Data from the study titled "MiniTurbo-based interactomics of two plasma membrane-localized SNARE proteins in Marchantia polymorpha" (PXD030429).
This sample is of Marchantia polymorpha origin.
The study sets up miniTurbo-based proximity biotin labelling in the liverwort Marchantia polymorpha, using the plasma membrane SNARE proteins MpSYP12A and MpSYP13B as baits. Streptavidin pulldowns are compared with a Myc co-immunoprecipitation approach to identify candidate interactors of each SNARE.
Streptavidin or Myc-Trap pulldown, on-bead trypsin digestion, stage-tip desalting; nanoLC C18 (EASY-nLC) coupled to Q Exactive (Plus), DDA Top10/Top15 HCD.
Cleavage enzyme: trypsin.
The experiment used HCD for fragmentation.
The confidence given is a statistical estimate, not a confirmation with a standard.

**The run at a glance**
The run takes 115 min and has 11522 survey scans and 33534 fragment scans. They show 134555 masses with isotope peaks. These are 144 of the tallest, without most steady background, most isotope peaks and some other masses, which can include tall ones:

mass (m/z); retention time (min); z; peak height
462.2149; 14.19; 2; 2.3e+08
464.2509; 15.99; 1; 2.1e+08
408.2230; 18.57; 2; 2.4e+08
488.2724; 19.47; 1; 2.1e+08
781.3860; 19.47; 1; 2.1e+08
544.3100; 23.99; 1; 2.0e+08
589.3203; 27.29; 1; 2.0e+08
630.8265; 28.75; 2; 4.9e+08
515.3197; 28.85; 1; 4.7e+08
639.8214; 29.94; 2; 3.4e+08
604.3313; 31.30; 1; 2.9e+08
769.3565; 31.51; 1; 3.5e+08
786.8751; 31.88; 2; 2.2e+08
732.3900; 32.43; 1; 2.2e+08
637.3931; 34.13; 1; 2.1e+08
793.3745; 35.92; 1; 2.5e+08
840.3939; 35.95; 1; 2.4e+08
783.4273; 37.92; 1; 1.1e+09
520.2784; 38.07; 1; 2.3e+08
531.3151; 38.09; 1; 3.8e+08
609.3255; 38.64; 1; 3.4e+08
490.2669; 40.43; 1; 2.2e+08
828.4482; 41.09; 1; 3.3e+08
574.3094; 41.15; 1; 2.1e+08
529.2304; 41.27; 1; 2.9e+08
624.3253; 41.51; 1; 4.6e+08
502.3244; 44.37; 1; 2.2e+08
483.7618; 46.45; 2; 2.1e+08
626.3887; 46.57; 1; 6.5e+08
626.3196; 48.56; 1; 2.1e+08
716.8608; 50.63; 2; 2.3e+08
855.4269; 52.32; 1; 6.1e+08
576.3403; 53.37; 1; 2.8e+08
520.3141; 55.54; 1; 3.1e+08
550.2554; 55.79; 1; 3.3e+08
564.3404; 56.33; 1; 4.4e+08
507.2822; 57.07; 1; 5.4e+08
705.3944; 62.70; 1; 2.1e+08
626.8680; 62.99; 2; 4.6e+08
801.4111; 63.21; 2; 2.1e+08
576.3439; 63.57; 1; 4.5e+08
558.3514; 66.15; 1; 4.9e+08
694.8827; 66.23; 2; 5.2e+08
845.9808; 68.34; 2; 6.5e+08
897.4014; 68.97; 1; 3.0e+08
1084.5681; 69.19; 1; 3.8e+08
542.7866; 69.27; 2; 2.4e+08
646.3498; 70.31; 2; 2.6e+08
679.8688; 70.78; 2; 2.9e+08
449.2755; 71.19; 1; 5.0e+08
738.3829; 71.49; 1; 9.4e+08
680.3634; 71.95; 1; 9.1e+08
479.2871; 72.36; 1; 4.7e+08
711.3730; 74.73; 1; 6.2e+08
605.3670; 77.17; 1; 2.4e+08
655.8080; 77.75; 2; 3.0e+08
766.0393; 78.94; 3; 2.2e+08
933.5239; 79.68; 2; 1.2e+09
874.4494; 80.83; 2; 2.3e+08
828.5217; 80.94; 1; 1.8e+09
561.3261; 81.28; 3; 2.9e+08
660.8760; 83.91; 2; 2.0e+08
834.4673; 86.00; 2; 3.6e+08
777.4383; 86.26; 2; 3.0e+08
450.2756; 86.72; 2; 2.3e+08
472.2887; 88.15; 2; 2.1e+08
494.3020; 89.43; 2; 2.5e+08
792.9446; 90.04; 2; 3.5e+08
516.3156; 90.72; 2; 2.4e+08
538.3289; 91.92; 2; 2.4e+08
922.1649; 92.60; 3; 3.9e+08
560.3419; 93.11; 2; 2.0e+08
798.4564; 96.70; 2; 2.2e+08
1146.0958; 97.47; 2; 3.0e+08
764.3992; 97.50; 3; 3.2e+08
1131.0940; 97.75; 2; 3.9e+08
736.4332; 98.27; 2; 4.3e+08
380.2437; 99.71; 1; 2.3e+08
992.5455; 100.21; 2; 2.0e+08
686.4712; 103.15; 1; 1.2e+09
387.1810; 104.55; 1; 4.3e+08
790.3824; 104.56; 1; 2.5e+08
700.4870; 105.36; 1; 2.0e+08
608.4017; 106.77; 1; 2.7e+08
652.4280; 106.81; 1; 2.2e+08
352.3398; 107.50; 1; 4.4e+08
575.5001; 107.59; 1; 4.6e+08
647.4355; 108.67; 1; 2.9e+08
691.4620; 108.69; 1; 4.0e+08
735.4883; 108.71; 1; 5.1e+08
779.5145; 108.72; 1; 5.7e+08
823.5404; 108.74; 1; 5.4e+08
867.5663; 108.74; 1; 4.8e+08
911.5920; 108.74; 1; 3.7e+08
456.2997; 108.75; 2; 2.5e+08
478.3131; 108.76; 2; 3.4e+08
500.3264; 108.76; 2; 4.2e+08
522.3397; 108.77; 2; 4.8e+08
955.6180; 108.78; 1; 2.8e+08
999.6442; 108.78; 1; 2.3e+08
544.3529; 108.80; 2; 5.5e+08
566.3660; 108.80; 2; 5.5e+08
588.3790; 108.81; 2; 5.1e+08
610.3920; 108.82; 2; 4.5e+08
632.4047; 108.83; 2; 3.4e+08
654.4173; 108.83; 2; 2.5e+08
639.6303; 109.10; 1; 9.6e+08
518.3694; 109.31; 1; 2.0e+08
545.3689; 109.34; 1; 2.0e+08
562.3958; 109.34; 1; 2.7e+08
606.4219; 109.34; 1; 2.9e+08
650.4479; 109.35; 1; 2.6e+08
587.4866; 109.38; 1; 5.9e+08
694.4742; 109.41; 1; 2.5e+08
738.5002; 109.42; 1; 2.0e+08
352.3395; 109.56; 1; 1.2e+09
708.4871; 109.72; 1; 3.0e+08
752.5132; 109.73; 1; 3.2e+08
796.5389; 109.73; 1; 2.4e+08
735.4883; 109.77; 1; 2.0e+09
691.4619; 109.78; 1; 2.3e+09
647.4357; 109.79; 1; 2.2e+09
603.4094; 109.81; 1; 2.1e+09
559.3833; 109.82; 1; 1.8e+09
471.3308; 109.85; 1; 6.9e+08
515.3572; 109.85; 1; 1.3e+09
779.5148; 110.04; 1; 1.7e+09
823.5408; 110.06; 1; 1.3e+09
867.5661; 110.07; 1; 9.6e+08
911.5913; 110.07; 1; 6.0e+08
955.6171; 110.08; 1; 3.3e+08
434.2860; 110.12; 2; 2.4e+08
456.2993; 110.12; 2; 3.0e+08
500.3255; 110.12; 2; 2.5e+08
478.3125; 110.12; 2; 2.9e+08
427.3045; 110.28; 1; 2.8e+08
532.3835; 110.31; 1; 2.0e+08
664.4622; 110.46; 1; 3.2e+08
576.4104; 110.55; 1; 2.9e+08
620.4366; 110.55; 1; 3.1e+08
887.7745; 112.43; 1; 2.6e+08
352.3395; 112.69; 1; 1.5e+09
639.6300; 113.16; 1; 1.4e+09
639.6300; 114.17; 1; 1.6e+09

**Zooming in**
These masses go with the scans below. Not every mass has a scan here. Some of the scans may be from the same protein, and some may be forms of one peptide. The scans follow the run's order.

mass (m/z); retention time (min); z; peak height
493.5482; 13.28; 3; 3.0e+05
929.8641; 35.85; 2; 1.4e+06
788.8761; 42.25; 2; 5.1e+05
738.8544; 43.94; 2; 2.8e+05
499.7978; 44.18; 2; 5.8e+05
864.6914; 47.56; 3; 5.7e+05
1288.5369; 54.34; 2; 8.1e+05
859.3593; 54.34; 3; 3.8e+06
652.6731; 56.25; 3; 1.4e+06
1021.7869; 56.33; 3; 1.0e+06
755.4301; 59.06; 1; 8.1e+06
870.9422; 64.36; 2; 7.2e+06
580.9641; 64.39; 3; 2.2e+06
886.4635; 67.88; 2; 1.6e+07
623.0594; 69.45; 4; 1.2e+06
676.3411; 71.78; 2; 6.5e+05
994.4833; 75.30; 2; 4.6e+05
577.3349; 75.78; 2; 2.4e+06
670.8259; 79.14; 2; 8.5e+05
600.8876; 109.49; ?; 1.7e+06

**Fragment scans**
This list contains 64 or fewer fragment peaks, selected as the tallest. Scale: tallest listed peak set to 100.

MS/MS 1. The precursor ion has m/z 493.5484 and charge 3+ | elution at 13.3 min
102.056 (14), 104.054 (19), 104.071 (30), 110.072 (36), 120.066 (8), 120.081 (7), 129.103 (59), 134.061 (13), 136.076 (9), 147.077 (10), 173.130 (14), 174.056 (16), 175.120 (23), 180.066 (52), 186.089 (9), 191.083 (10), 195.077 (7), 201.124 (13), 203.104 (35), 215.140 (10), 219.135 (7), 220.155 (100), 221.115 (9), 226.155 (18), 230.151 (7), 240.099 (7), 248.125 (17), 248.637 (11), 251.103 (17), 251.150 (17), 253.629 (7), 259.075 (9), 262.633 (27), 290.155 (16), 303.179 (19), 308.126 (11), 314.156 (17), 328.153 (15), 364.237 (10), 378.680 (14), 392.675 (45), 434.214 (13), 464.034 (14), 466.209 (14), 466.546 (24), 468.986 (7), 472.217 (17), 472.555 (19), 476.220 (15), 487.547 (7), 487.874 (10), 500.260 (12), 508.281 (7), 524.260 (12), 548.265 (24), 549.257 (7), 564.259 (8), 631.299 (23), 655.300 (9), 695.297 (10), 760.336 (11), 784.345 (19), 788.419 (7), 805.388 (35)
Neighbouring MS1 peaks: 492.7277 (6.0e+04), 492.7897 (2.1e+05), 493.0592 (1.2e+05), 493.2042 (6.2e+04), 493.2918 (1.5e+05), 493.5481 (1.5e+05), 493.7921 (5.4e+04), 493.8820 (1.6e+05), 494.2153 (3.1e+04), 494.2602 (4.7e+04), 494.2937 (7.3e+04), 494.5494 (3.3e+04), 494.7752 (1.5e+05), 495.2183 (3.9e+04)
Possible sequences:
1. HRETMEM[Oxidation]NMQR (confidence 80%)
2. HRETMEMNM[Oxidation]QR (confidence 15%)
From: Myb-like domain-containing protein (Mp_1g26740, A0AAF6AUL9)
Marked peaks (top candidate):
b6^2 392.675
immonium H 110.072
b3-H2O^2 203.104
b4^2 262.633
y4 548.265
y5-CH4SO 631.299
y1 175.120
y2 303.179
b6 784.345
immonium M 104.054
precursor-CH4SO^3+i 472.555
precursor-CH4SO^3 472.217
b5^2 328.153
immonium E 102.056
b4 524.260
y5 695.297
precursor-NH3^3 487.874
b5 655.300
b4-H2O^2 253.629
precursor-H2O^3 487.547

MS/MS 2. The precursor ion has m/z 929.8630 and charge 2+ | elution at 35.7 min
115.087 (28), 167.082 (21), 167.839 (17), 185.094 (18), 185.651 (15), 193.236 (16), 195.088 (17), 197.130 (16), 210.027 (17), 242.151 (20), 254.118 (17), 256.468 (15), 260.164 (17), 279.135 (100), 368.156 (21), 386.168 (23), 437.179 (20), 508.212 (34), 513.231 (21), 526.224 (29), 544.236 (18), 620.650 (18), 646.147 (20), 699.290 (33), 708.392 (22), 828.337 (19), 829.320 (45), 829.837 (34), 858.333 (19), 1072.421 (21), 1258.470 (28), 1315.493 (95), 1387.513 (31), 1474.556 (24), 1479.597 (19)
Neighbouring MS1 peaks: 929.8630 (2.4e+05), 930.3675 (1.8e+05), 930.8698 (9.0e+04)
Possible sequences:
1. SGGPSSAGGEDEEEGHDEL (confidence 90%)
From: Uncharacterized protein (AXG93_4324s1140, A0A176VZV9)
Marked peaks:
y12 1315.493
y16^2 829.320
y6 699.290
b7-H2O 526.224
y11 1258.470
b5 386.168
y4 513.231
b5-H2O 368.156
y7 828.337
b7 544.236

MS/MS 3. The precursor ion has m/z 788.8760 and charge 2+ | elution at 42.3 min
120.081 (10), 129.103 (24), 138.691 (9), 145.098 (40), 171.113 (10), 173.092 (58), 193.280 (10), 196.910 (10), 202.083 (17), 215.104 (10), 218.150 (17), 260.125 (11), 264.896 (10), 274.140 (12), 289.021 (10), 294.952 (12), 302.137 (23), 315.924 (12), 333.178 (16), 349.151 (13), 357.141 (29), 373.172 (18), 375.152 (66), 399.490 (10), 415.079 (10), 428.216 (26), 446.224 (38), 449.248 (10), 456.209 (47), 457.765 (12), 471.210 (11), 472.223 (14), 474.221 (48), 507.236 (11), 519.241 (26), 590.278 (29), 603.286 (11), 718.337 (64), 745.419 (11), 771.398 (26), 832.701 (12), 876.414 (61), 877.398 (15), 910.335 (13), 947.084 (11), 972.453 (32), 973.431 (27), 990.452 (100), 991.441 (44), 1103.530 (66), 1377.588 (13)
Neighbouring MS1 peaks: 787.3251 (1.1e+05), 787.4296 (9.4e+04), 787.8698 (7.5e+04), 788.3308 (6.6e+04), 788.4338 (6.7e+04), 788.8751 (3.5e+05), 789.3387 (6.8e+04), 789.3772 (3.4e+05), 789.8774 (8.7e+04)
Possible sequences:
1. TASDVINSAGAAGEDAK (confidence 99%)
From: Uncharacterized protein (AXG93_773s1690, A0A176WA71)
Marked peaks:
y11 990.452
y12 1103.530
b4 375.152
y8 718.337
y10 876.414
b2 173.092
b5 474.221
b5-H2O 456.209
a2 145.098
a5 446.224
y6 590.278
b4-H2O 357.141
y11-NH3 973.431
y5 519.241
y1-H2O 129.103
int(SDV) 302.137
int(ASDV) 373.172
y2 218.150
int(NS) 202.083
y3 333.178
b3 260.125
int(DV) 215.104

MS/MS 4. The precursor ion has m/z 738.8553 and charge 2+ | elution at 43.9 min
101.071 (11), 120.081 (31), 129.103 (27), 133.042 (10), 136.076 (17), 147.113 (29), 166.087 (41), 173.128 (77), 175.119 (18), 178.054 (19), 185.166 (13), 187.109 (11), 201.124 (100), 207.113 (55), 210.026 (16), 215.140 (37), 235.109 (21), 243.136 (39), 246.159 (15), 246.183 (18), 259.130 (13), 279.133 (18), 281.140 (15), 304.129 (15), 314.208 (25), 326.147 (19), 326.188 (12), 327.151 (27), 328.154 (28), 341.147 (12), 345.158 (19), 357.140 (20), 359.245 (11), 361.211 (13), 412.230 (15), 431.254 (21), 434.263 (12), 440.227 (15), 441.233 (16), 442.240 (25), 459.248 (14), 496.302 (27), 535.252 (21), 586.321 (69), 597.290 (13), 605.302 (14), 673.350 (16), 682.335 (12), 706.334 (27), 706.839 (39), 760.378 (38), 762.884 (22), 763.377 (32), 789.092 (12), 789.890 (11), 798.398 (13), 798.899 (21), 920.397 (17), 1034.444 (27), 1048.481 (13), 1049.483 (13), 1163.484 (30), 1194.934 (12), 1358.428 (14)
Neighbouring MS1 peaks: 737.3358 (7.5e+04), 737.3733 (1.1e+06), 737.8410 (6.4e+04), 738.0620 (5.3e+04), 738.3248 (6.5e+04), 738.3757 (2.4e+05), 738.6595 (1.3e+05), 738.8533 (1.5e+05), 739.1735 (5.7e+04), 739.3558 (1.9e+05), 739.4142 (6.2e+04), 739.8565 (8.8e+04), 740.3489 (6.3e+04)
Possible sequences:
1. SLLENC[Carbamidomethyl]SSPQDVK (confidence 99%)
From: Pentacotripeptide-repeat region of PRORP domain-containing protein (AXG93_1712s1160, A0A176VYQ5)
Marked peaks:
b2 201.124
a2 173.128
y5 586.321
y7 760.378
y10 1163.484
y1 147.113
y1-H2O 129.103
y9 1034.444
b3 314.208
y2 246.183
y8 920.397
y6 673.350
y3 361.211
int(PQD) 341.147
immonium Q 101.071
immonium C(cam) 133.042

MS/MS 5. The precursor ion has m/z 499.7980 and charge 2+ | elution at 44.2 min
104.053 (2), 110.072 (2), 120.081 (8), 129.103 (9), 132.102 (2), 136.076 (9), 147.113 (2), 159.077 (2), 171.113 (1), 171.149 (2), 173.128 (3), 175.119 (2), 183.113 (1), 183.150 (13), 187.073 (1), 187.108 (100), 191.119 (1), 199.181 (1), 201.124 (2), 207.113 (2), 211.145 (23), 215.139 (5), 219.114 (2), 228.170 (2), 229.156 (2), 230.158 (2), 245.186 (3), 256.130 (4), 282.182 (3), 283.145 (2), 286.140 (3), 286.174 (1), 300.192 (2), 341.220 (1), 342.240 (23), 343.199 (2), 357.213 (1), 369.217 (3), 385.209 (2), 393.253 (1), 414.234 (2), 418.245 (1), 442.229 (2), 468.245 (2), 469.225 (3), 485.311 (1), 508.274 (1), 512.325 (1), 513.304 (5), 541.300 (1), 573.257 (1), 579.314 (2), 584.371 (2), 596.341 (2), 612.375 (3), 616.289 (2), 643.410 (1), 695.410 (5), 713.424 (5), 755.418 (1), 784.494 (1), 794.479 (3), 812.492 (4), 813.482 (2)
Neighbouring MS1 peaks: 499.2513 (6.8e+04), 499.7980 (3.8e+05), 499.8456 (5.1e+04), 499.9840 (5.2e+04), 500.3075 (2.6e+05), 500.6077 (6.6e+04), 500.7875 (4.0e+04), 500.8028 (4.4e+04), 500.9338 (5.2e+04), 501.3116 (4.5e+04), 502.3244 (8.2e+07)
Possible sequences:
1. VKDAVVTVPA (confidence 99%)
From: Uncharacterized protein (AXG93_4324s1140, A0A176VZV9)
Marked peaks:
y2 187.108
b2-NH3 211.145
b5 513.304
b7 713.424
b7-H2O 695.410
b8 812.492
b6 612.375
b8-H2O 794.479
y4-H2O 369.217
int(DAV) 286.140
int(VVT-H2O) 282.182
int(VT-CO) 173.128
int(VT) 201.124
b4 414.234
int(DA-CO) 159.077
int(VVT) 300.192
b3 343.199
b2 228.170
int(DAVV) 385.209
y3 286.174
b7^2 357.213
a5 485.311
int(DA) 187.073
int(VT-H2O) 183.113
int(AV) 171.113
a8 784.494

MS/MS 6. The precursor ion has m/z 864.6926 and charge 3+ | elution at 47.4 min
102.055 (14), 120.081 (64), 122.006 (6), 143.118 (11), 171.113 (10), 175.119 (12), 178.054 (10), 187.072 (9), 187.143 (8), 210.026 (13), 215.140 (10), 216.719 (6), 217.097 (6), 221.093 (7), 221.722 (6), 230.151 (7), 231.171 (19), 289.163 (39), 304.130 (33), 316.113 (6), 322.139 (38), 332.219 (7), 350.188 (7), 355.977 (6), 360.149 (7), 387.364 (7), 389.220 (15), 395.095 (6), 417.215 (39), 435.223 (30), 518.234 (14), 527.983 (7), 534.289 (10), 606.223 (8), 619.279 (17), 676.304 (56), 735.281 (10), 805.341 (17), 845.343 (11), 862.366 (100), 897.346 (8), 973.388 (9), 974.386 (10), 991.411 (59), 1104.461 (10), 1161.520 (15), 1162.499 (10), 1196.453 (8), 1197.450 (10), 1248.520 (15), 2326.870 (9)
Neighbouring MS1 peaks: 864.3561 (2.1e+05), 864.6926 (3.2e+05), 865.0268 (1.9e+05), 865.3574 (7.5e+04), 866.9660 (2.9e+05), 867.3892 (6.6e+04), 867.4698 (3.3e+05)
Possible sequences:
1. TGNSSSM[Oxidation]AGSNGEFSGIEGEGTNDNR with an M+1 precursor (confidence 90%)
From: Myb-like domain-containing protein (Mp_1g26740, A0AAF6AUL9)
Marked peaks:
y8 862.366
immonium F 120.081
y9 991.411
y6 676.304
y2 289.163
y7 805.341
y5 619.279
y11 1161.520
y4 518.234
immonium E 102.055
y1 175.119
int(GI-CO) 143.118
y8-NH3 845.343
y9-NH3 974.386
int(GI) 171.113
b13+i 1197.450
int(GE) 187.072
b13 1196.453
b4 360.149
int(EGE) 316.113

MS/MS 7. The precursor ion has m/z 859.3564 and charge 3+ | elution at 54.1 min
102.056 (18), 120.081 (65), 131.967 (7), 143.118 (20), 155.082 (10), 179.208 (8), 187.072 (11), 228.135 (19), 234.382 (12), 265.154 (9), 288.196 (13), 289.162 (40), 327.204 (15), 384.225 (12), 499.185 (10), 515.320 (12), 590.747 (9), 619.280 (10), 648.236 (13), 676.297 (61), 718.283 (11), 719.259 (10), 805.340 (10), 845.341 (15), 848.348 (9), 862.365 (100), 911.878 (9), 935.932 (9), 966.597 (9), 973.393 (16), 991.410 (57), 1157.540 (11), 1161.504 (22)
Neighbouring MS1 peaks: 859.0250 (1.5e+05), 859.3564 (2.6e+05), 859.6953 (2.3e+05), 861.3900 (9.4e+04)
Possible sequences:
1. TGNSSSMAGSN[Deamidated]GEFSGIEGEGTNDNR (confidence 55%)
2. TGNSSSMAGSNGEFSGIEGEGTNDNR with an M+1 precursor (confidence 20%)
3. TGN[Deamidated]SSSMAGSNGEFSGIEGEGTNDNR (confidence 15%)
From: Myb-like domain-containing protein (Mp_1g26740, A0AAF6AUL9)
Marked peaks (top candidate):
y8 862.365
immonium F 120.081
y6 676.297
y9 991.410
y2 289.162
y11 1161.504
immonium E 102.056
y9-H2O 973.393
y8-NH3 845.341
b7-NH3 648.236
int(GE) 187.072
b8-H2O 718.283
y5 619.280
b8-NH3 719.259
y7 805.340
y18-H2O^2 911.878

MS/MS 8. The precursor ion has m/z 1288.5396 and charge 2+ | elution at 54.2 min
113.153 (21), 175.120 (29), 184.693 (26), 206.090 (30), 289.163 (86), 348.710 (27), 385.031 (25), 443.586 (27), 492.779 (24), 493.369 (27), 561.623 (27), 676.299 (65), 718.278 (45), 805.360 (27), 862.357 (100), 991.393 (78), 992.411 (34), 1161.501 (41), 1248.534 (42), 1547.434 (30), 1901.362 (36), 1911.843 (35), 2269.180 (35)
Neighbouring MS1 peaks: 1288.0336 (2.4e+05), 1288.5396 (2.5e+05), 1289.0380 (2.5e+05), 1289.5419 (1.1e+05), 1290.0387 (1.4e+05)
Possible sequences:
1. TGNSSSMAGSNGEFSGIEGEGTNDNR with an M+1 precursor (confidence 85%)
From: Myb-like domain-containing protein (Mp_1g26740, A0AAF6AUL9)
Marked peaks:
y8 862.357
y2 289.163
y9 991.393
y6 676.299
b8-H2O 718.278
y12 1248.534
y11 1161.501
y1 175.120
y7 805.360

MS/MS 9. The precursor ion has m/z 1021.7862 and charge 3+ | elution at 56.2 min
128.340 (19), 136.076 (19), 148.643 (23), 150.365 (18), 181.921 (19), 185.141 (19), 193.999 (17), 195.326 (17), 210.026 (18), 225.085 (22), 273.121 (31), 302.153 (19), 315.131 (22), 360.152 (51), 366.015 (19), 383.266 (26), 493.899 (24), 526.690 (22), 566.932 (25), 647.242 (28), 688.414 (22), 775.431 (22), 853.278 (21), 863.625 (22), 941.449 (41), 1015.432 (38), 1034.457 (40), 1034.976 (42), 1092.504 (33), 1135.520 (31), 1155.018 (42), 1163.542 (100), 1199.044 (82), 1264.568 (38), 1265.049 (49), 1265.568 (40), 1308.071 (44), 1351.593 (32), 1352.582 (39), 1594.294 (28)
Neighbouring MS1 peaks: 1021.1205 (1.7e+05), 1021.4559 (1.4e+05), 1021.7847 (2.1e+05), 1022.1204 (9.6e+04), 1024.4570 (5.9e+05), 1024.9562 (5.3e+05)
Possible sequences:
1. TGNSSSMAGSNGEFSGIEGEGTNDNRTSGLK with an M+2 precursor (confidence 90%)
From: Myb-like domain-containing protein (Mp_1g26740, A0AAF6AUL9)
Marked peaks:
y23^2 1163.542
y24^2 1199.044
b4 360.152
y26^2 1308.071
y23-NH3^2 1155.018
y18^2 941.449
precursor-NH3^3 1015.432
y25^2 1264.568
y27^2 1351.593
b3 273.121
b7-H2O 647.242
y7 775.431

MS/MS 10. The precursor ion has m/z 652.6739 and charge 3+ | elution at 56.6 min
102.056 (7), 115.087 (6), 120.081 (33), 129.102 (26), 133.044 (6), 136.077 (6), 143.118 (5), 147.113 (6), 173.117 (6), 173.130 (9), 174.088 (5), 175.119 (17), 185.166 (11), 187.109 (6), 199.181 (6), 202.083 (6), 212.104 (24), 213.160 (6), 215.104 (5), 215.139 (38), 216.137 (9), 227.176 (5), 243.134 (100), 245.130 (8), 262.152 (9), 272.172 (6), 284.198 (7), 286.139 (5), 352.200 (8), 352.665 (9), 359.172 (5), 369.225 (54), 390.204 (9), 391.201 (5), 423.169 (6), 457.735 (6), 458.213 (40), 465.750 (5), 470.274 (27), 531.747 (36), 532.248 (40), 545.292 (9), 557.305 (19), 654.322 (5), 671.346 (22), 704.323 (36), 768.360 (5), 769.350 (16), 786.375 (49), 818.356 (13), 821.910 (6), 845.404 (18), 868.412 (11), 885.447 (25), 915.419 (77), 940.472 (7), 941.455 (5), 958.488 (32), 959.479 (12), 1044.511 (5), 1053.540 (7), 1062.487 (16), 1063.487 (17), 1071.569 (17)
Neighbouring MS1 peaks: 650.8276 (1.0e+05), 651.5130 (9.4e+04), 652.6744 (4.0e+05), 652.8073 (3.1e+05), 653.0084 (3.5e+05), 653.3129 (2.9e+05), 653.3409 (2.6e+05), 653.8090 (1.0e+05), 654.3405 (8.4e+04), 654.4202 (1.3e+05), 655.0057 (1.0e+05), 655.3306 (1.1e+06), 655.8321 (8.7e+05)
Possible sequences:
1. SKTIDQGDLLVDNSTPPR (confidence 99%)
From: Myb-like domain-containing protein (Mp_1g26740, A0AAF6AUL9)
Marked peaks:
y3 369.225
y7 786.375
b9 958.488
y4 470.274
y8 885.447
y6 671.346
y5 557.305
b8 845.404
y1 175.119
b10 1071.569
y7-NH3 769.350
y8-NH3 868.412
b5 545.292
b2 216.137
y3-NH3 352.200
b9-H2O 940.472
y2 272.172
b9-NH3 941.455
y6-NH3 654.322
int(GDL) 286.139
y7-H2O 768.360

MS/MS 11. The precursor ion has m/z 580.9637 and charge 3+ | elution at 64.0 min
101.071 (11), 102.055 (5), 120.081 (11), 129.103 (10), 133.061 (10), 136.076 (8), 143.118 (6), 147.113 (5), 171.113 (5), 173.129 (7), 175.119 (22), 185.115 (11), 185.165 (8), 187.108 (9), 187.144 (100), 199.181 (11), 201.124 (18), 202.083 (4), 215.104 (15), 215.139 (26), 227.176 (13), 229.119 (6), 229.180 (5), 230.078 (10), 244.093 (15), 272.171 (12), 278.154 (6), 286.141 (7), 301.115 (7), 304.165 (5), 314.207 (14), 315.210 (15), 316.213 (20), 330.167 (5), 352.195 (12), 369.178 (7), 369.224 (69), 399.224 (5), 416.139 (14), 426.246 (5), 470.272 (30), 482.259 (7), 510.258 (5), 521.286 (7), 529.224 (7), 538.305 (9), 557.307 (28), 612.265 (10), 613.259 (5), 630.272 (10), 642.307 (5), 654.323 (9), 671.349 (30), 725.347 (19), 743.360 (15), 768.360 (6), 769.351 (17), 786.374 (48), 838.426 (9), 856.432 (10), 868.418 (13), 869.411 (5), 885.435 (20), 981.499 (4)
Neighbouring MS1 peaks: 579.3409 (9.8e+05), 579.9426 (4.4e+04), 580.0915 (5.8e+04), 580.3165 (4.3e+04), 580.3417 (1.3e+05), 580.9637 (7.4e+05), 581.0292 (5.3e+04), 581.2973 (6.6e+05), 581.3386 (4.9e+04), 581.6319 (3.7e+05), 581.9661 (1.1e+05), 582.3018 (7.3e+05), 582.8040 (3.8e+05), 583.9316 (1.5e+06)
Compared with scan 10, this peptide measures about 215.13 Da lighter. The peaks in common include scan 10's y1, y2, y3, y4, y5, y6, y7 and y8. Moved by the same mass: that scan's b5 to 330.167 (b3 here), b8 to 630.272 (b6 here), b9 to 743.360 (b7 here), b10 to 856.432 (b8 here).
Possible sequences:
1. TIDQGDLLVDNSTPPR (confidence 99%)
From: Myb-like domain-containing protein (Mp_1g26740, A0AAF6AUL9)
Marked peaks:
a2 187.144
y3 369.224
y7 786.374
y4 470.272
y6 671.349
y5 557.307
b2 215.139
y1 175.119
y8 885.435
b7-H2O 725.347
int(ID-CO) 201.124
y7-NH3 769.351
int(VD) 215.104
int(DQ) 244.093
b7 743.360
int(DQGD) 416.139
y8-NH3 868.418
int(LL) 227.176
y2 272.171
y3-NH3 352.195
immonium Q 101.071
y3^2 185.115
int(LL-CO) 199.181
b6 630.272
int(DN) 230.078
b6-H2O 612.265
b8 856.432
int(VD-CO) 187.108
b8-H2O 838.426
y6-NH3 654.323
int(DQG) 301.115
int(GDL) 286.141
int(ID) 229.119
y7-H2O 768.360
b3 330.167
int(GDLL) 399.224
int(NS) 202.083
y9-NH3 981.499

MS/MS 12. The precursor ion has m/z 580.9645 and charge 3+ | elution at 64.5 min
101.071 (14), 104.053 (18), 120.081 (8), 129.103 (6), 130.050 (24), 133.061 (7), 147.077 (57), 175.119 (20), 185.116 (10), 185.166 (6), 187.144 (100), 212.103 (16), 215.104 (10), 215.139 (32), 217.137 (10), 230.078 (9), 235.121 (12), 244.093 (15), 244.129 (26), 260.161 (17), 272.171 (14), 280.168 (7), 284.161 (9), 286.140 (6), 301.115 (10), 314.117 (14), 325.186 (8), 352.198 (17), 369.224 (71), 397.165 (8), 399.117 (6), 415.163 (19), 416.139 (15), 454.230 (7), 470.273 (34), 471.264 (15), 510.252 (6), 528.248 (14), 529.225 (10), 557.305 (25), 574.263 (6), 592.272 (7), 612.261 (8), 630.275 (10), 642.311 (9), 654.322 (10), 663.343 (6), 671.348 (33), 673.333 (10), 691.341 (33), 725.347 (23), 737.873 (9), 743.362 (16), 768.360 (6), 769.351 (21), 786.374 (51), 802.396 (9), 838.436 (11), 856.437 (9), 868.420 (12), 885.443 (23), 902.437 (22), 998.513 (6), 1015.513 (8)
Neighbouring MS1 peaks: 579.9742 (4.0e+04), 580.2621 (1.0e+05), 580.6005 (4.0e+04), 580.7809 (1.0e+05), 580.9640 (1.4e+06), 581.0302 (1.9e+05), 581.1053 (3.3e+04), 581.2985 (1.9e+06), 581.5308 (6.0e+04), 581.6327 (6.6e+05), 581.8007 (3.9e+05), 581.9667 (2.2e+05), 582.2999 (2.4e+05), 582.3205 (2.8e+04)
Same precursor as scan 11. The peaks in common include scan 11's y2, y3, y3^2, y4, y5, y6, y7 and y8.
Possible sequences:
1. TIDQGDLLVDNSTPPR (confidence 99%)
From: Myb-like domain-containing protein (Mp_1g26740, A0AAF6AUL9)
Marked peaks:
a2 187.144
y3 369.224
y7 786.374
y4 470.273
y6 671.348
b2 215.139
y5 557.305
b7-H2O 725.347
y8 885.443
y7-NH3 769.351
y1 175.119
y3-NH3 352.198
b7 743.362
int(DQ) 244.093
int(DQGD) 416.139
immonium Q 101.071
y2 272.171
y8-NH3 868.420
b8-H2O 838.436
y6-NH3 654.322
int(VD) 215.104
int(DQG) 301.115
y3^2 185.116
b6 630.275
b8 856.437
int(DN) 230.078
b6-H2O 612.261
int(GDL) 286.140
y7-H2O 768.360

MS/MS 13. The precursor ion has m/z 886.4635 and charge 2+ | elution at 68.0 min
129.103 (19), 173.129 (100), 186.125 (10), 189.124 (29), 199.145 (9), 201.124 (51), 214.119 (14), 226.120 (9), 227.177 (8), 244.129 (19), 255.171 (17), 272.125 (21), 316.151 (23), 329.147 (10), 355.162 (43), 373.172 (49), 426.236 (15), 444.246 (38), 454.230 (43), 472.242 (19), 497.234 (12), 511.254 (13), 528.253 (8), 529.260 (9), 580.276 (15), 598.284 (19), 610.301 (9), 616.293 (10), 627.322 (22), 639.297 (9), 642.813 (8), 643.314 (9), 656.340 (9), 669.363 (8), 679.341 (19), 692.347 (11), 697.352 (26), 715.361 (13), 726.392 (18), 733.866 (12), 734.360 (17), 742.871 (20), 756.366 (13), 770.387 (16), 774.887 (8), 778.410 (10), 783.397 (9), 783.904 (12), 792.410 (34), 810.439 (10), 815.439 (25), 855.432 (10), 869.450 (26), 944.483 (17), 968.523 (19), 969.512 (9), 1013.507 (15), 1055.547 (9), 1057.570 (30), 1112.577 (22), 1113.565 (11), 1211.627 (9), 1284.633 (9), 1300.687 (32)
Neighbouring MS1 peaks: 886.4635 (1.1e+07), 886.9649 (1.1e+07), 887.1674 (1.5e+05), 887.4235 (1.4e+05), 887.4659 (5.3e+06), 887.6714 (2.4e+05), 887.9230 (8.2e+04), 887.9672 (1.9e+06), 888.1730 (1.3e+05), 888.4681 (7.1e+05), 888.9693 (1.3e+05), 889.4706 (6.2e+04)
Possible sequences:
1. TVDGVGSVLEGNNKNVVA (confidence 99%)
From: Myb-like domain-containing protein (Mp_1g26740, A0AAF6AUL9)
Marked peaks:
a2 173.129
b2 201.124
b4 373.172
b4-H2O 355.162
b5-H2O 454.230
a5 444.246
b16^2 792.410
y13 1300.687
y10 1057.570
y2 189.124
b8-H2O 697.352
y8 815.439
b3 316.151
int(VDG) 272.125
b15^2 742.871
b7-H2O 598.284
b5 472.242
int(VGS) 244.129
y9 944.483
b15-NH3^2 734.360
int(NV) 214.119
b8 715.361
b6-H2O 511.254
b16-H2O^2+i 783.904
b15-H2O^2 733.866
b9-H2O 810.439
int(DGVG) 329.147
b7 616.293
int(NV-CO) 186.125
b16-H2O^2 783.397
int(VV) 199.145
int(VGS-H2O) 226.120
b6 529.260

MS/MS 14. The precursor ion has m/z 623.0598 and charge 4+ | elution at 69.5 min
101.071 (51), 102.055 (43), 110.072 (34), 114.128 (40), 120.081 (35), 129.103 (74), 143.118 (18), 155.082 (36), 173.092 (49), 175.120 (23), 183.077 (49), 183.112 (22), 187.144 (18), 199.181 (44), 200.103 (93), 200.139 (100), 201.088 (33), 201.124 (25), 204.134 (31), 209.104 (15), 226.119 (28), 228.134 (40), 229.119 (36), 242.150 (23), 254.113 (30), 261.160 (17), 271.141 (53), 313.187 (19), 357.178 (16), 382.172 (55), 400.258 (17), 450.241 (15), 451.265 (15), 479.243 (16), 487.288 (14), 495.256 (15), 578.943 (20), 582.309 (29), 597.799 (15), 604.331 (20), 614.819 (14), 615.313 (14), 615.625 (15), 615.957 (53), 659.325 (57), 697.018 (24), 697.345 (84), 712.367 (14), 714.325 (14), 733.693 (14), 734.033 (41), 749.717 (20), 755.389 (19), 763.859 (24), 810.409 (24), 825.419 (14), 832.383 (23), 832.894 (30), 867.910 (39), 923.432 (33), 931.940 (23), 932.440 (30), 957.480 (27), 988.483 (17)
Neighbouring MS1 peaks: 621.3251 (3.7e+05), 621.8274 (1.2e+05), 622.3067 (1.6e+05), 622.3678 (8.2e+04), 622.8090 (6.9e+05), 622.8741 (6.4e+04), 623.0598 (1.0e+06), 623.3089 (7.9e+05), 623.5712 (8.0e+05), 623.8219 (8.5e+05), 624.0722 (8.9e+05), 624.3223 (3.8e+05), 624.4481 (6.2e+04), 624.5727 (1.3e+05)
Possible sequences:
1. EAAQLIQAHVQESEEKDMYLR with an M+1 precursor (confidence 99%)
From: Pentacotripeptide-repeat region of PRORP domain-containing protein (AXG93_1712s1160, A0A176VYQ5)
Marked peaks:
y5 697.345
y16^3 659.325
b4-H2O 382.172
int(AAQ) 271.141
immonium Q 101.071
a2 173.092
b2-H2O 183.077
a1 102.055
y14^2 867.910
immonium H 110.072
b2 201.088
y15-NH3^2 923.432
y15^2+i 932.440
b3-H2O 254.113
y4 582.309
y17^3 697.018
y12^2 763.859
y1 175.120
y15^2 931.940
y14^3 578.943
int(AQL) 313.187
y16^2 988.483
int(VQE) 357.178
b5-H2O 495.256
y3 451.265
y6 825.419
y11^2 714.325

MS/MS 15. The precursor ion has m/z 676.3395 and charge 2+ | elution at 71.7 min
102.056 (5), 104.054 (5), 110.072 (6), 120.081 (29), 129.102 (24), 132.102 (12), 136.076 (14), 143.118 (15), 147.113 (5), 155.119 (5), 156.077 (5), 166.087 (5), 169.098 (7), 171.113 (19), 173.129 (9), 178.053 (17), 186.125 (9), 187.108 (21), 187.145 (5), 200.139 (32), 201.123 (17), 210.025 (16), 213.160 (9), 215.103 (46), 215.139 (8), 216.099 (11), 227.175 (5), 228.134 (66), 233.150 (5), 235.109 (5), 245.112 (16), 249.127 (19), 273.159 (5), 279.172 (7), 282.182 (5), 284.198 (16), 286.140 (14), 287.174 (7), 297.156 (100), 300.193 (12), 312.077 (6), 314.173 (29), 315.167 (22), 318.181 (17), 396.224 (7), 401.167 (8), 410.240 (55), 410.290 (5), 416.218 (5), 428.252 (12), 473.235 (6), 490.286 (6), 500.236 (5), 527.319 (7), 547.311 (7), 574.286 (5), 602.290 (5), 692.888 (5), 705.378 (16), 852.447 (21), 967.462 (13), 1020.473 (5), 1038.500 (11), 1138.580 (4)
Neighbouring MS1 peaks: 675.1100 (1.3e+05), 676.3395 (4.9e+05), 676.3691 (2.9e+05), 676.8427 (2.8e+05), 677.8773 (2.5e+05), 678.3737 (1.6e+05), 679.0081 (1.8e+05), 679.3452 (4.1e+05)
Possible sequences:
1. VDVADFGTGKETL (confidence 99%)
From: Pentacotripeptide-repeat region of PRORP domain-containing protein (AXG93_1712s1160, A0A176VYQ5)
Marked peaks:
int(GKE-H2O) 297.156
b2 215.103
immonium F 120.081
b3 314.173
int(GKE) 315.167
a2 187.108
y8 852.447
y7 705.378
int(DVA) 286.140
y1 132.102
int(GTG) 216.099
int(DVAD) 401.167
y2-H2O 215.139
y5 547.311
int(TGK) 287.174
y4 490.286
y2 233.150
immonium E 102.056
b5 500.236

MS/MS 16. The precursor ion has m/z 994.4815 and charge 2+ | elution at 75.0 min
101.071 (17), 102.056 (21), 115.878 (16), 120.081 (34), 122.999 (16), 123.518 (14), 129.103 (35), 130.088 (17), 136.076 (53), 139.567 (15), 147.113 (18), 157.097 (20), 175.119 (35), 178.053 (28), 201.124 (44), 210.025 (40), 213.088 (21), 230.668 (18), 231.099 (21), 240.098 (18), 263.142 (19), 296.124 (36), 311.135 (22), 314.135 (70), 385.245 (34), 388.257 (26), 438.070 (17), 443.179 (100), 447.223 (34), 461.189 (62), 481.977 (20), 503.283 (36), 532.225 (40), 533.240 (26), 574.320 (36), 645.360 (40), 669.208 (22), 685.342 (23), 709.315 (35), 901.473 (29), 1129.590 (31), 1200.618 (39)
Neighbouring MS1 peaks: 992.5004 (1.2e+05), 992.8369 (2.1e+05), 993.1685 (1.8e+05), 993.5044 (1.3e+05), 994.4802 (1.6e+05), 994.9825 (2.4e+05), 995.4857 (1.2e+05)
Possible sequences:
1. [Acetyl]-STTEAQQADLNAAAADLQK (confidence 99%)
From: Uncharacterized protein (AXG93_773s1690, A0A176WA71)
Marked peaks:
b4-H2O 443.179
b3-H2O 314.135
b4 461.189
b5 532.225
y6 645.360
y12 1200.618
y4 503.283
y5 574.320
y1-H2O 129.103
y11 1129.590
y9 901.473
y3 388.257
b2-H2O 213.088
b2 231.099
a1 102.056
y1 147.113
immonium Q 101.071
y1-NH3 130.088

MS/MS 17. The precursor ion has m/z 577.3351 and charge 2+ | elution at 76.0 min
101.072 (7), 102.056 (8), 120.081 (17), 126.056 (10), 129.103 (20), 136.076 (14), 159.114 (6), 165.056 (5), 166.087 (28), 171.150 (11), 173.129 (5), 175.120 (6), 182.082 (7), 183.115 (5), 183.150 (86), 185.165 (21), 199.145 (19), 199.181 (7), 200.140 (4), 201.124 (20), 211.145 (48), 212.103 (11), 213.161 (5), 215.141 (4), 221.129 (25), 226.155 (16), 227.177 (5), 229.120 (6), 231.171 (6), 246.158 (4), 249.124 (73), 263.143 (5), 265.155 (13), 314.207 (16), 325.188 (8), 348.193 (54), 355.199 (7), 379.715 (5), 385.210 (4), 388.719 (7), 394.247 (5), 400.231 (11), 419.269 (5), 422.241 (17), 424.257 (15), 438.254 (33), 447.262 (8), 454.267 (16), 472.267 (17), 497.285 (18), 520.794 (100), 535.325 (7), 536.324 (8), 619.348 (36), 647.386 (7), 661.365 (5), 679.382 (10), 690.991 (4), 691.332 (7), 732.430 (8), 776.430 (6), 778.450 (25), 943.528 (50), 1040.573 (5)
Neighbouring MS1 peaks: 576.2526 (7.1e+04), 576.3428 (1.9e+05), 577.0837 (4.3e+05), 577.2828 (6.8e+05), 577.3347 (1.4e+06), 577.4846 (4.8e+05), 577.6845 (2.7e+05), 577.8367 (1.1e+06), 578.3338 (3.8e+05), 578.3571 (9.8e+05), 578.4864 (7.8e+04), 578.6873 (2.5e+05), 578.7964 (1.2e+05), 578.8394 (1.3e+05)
Possible sequences:
1. LPPNLPKEVF (confidence 99%)
From: Myb-like domain-containing protein (Mp_1g26740, A0AAF6AUL9)
Marked peaks:
y9^2 520.794
a2 183.150
y8 943.528
b2 211.145
y5 619.348
y1 166.087
int(EV-CO) 201.124
y8^2 472.267
immonium F 120.081
b4 422.241
int(PKEV) 454.267
int(PK) 226.155
y2 265.155
int(PN) 212.103
int(PNLPKE) 679.382
y6 732.430
int(PNL) 325.188
immonium E 102.056
int(PKE) 355.199
int(PPNLPK) 647.386
b5 535.325
int(EV) 229.120
a4 394.247
y9 1040.573

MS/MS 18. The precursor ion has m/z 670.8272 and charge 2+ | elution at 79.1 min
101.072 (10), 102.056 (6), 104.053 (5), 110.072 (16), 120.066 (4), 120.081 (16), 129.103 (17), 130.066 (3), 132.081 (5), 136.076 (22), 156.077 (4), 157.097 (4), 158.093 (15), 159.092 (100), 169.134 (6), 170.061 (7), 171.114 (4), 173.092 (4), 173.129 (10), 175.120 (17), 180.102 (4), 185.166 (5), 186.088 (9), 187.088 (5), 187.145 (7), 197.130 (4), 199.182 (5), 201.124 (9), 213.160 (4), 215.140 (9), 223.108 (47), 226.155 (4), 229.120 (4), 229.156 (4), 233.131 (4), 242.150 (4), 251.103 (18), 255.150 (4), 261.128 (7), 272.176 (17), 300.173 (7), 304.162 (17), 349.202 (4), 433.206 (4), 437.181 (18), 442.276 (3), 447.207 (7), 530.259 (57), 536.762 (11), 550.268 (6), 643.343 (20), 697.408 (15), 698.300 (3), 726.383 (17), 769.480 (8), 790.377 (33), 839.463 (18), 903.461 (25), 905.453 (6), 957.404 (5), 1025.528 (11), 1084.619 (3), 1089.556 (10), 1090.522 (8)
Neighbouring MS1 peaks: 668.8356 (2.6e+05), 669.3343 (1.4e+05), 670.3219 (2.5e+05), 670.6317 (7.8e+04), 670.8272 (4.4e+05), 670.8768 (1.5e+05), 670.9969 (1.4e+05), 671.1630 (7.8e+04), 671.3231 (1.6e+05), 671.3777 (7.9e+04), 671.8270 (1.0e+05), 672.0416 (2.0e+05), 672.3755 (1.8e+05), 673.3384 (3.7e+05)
Possible sequences:
1. SYWLM[Oxidation]IPEER with an M+1 precursor (confidence 90%)
From: Myb-like domain-containing protein (Mp_1g26740, A0AAF6AUL9)
Marked peaks:
immonium W 159.092
y4 530.259
a2 223.108
y6 790.377
y7 903.461
immonium Y 136.076
y5 643.343
y7-CH4SO 839.463
b2 251.103
b3 437.181
y2 304.162
int(WL-CO) 272.176
y6-CH4SO 726.383
y1 175.120
y1-NH3 158.093
y8-NH3^2 536.762
int(WLM[Oxidation]) 447.207
int(WL) 300.173
int(LM[Oxidation]) 261.128
b4 550.268
immonium E 102.056
immonium M 104.053
int(LM[Oxidation]-CO) 233.131
y3 433.206

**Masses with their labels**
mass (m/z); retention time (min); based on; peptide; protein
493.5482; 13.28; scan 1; HRETMEM[Oxidation]NMQR (site uncertain); Myb-like domain-containing protein (A0AAF6AUL9)
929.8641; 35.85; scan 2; SGGPSSAGGEDEEEGHDEL; Uncharacterized protein (A0A176VZV9)
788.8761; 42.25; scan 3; TASDVINSAGAAGEDAK; Uncharacterized protein (A0A176WA71)
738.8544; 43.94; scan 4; SLLENC[Carbamidomethyl]SSPQDVK; Pentacotripeptide-repeat region of PRORP domain-containing protein (A0A176VYQ5)
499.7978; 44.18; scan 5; VKDAVVTVPA; Uncharacterized protein (A0A176VZV9)
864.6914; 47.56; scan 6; TGNSSSM[Oxidation]AGSNGEFSGIEGEGTNDNR with an M+1 precursor; Myb-like domain-containing protein (A0AAF6AUL9)
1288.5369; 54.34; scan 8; TGNSSSMAGSNGEFSGIEGEGTNDNR with an M+1 precursor; Myb-like domain-containing protein (A0AAF6AUL9)
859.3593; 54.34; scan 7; TGNSSSMAGSN[Deamidated]GEFSGIEGEGTNDNR (uncertain); Myb-like domain-containing protein (A0AAF6AUL9)
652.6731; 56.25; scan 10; SKTIDQGDLLVDNSTPPR; Myb-like domain-containing protein (A0AAF6AUL9)
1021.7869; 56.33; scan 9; TGNSSSMAGSNGEFSGIEGEGTNDNRTSGLK with an M+2 precursor; Myb-like domain-containing protein (A0AAF6AUL9)
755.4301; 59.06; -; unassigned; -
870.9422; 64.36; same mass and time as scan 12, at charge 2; TIDQGDLLVDNSTPPR; Myb-like domain-containing protein (A0AAF6AUL9)
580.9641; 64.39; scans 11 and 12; TIDQGDLLVDNSTPPR; Myb-like domain-containing protein (A0AAF6AUL9)
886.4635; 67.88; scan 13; TVDGVGSVLEGNNKNVVA; Myb-like domain-containing protein (A0AAF6AUL9)
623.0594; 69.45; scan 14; EAAQLIQAHVQESEEKDMYLR with an M+1 precursor; Pentacotripeptide-repeat region of PRORP domain-containing protein (A0A176VYQ5)
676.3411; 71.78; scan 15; VDVADFGTGKETL; Pentacotripeptide-repeat region of PRORP domain-containing protein (A0A176VYQ5)
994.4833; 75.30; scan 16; [Acetyl]-STTEAQQADLNAAAADLQK; Uncharacterized protein (A0A176WA71)
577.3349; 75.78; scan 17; LPPNLPKEVF; Myb-like domain-containing protein (A0AAF6AUL9)
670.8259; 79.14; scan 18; SYWLM[Oxidation]IPEER with an M+1 precursor; Myb-like domain-containing protein (A0AAF6AUL9)
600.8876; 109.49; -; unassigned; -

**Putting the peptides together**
- Scans 1, 6, 7, 8, 9, 10, 11, 12, 13, 17 and 18: 8 peptides of Myb-like domain-containing protein (Mp_1g26740, A0AAF6AUL9). These scans cover residues 172-181, 187-196, 206-254, 261-278 and 302-312 of its 352 residues.
- Scans 2 and 5: 2 peptides of Uncharacterized protein (AXG93_4324s1140, A0A176VZV9). These scans cover residues 166-175 and 641-659 of its 659 residues.
- Scans 3 and 16: 2 peptides of Uncharacterized protein (AXG93_773s1690, A0A176WA71). These scans cover residues 2-37 of its 310 residues.
- Scans 4, 14 and 15: 3 peptides of Pentacotripeptide-repeat region of PRORP domain-containing protein (AXG93_1712s1160, A0A176VYQ5). These scans cover residues 148-160, 343-363 and 406-418 of its 424 residues.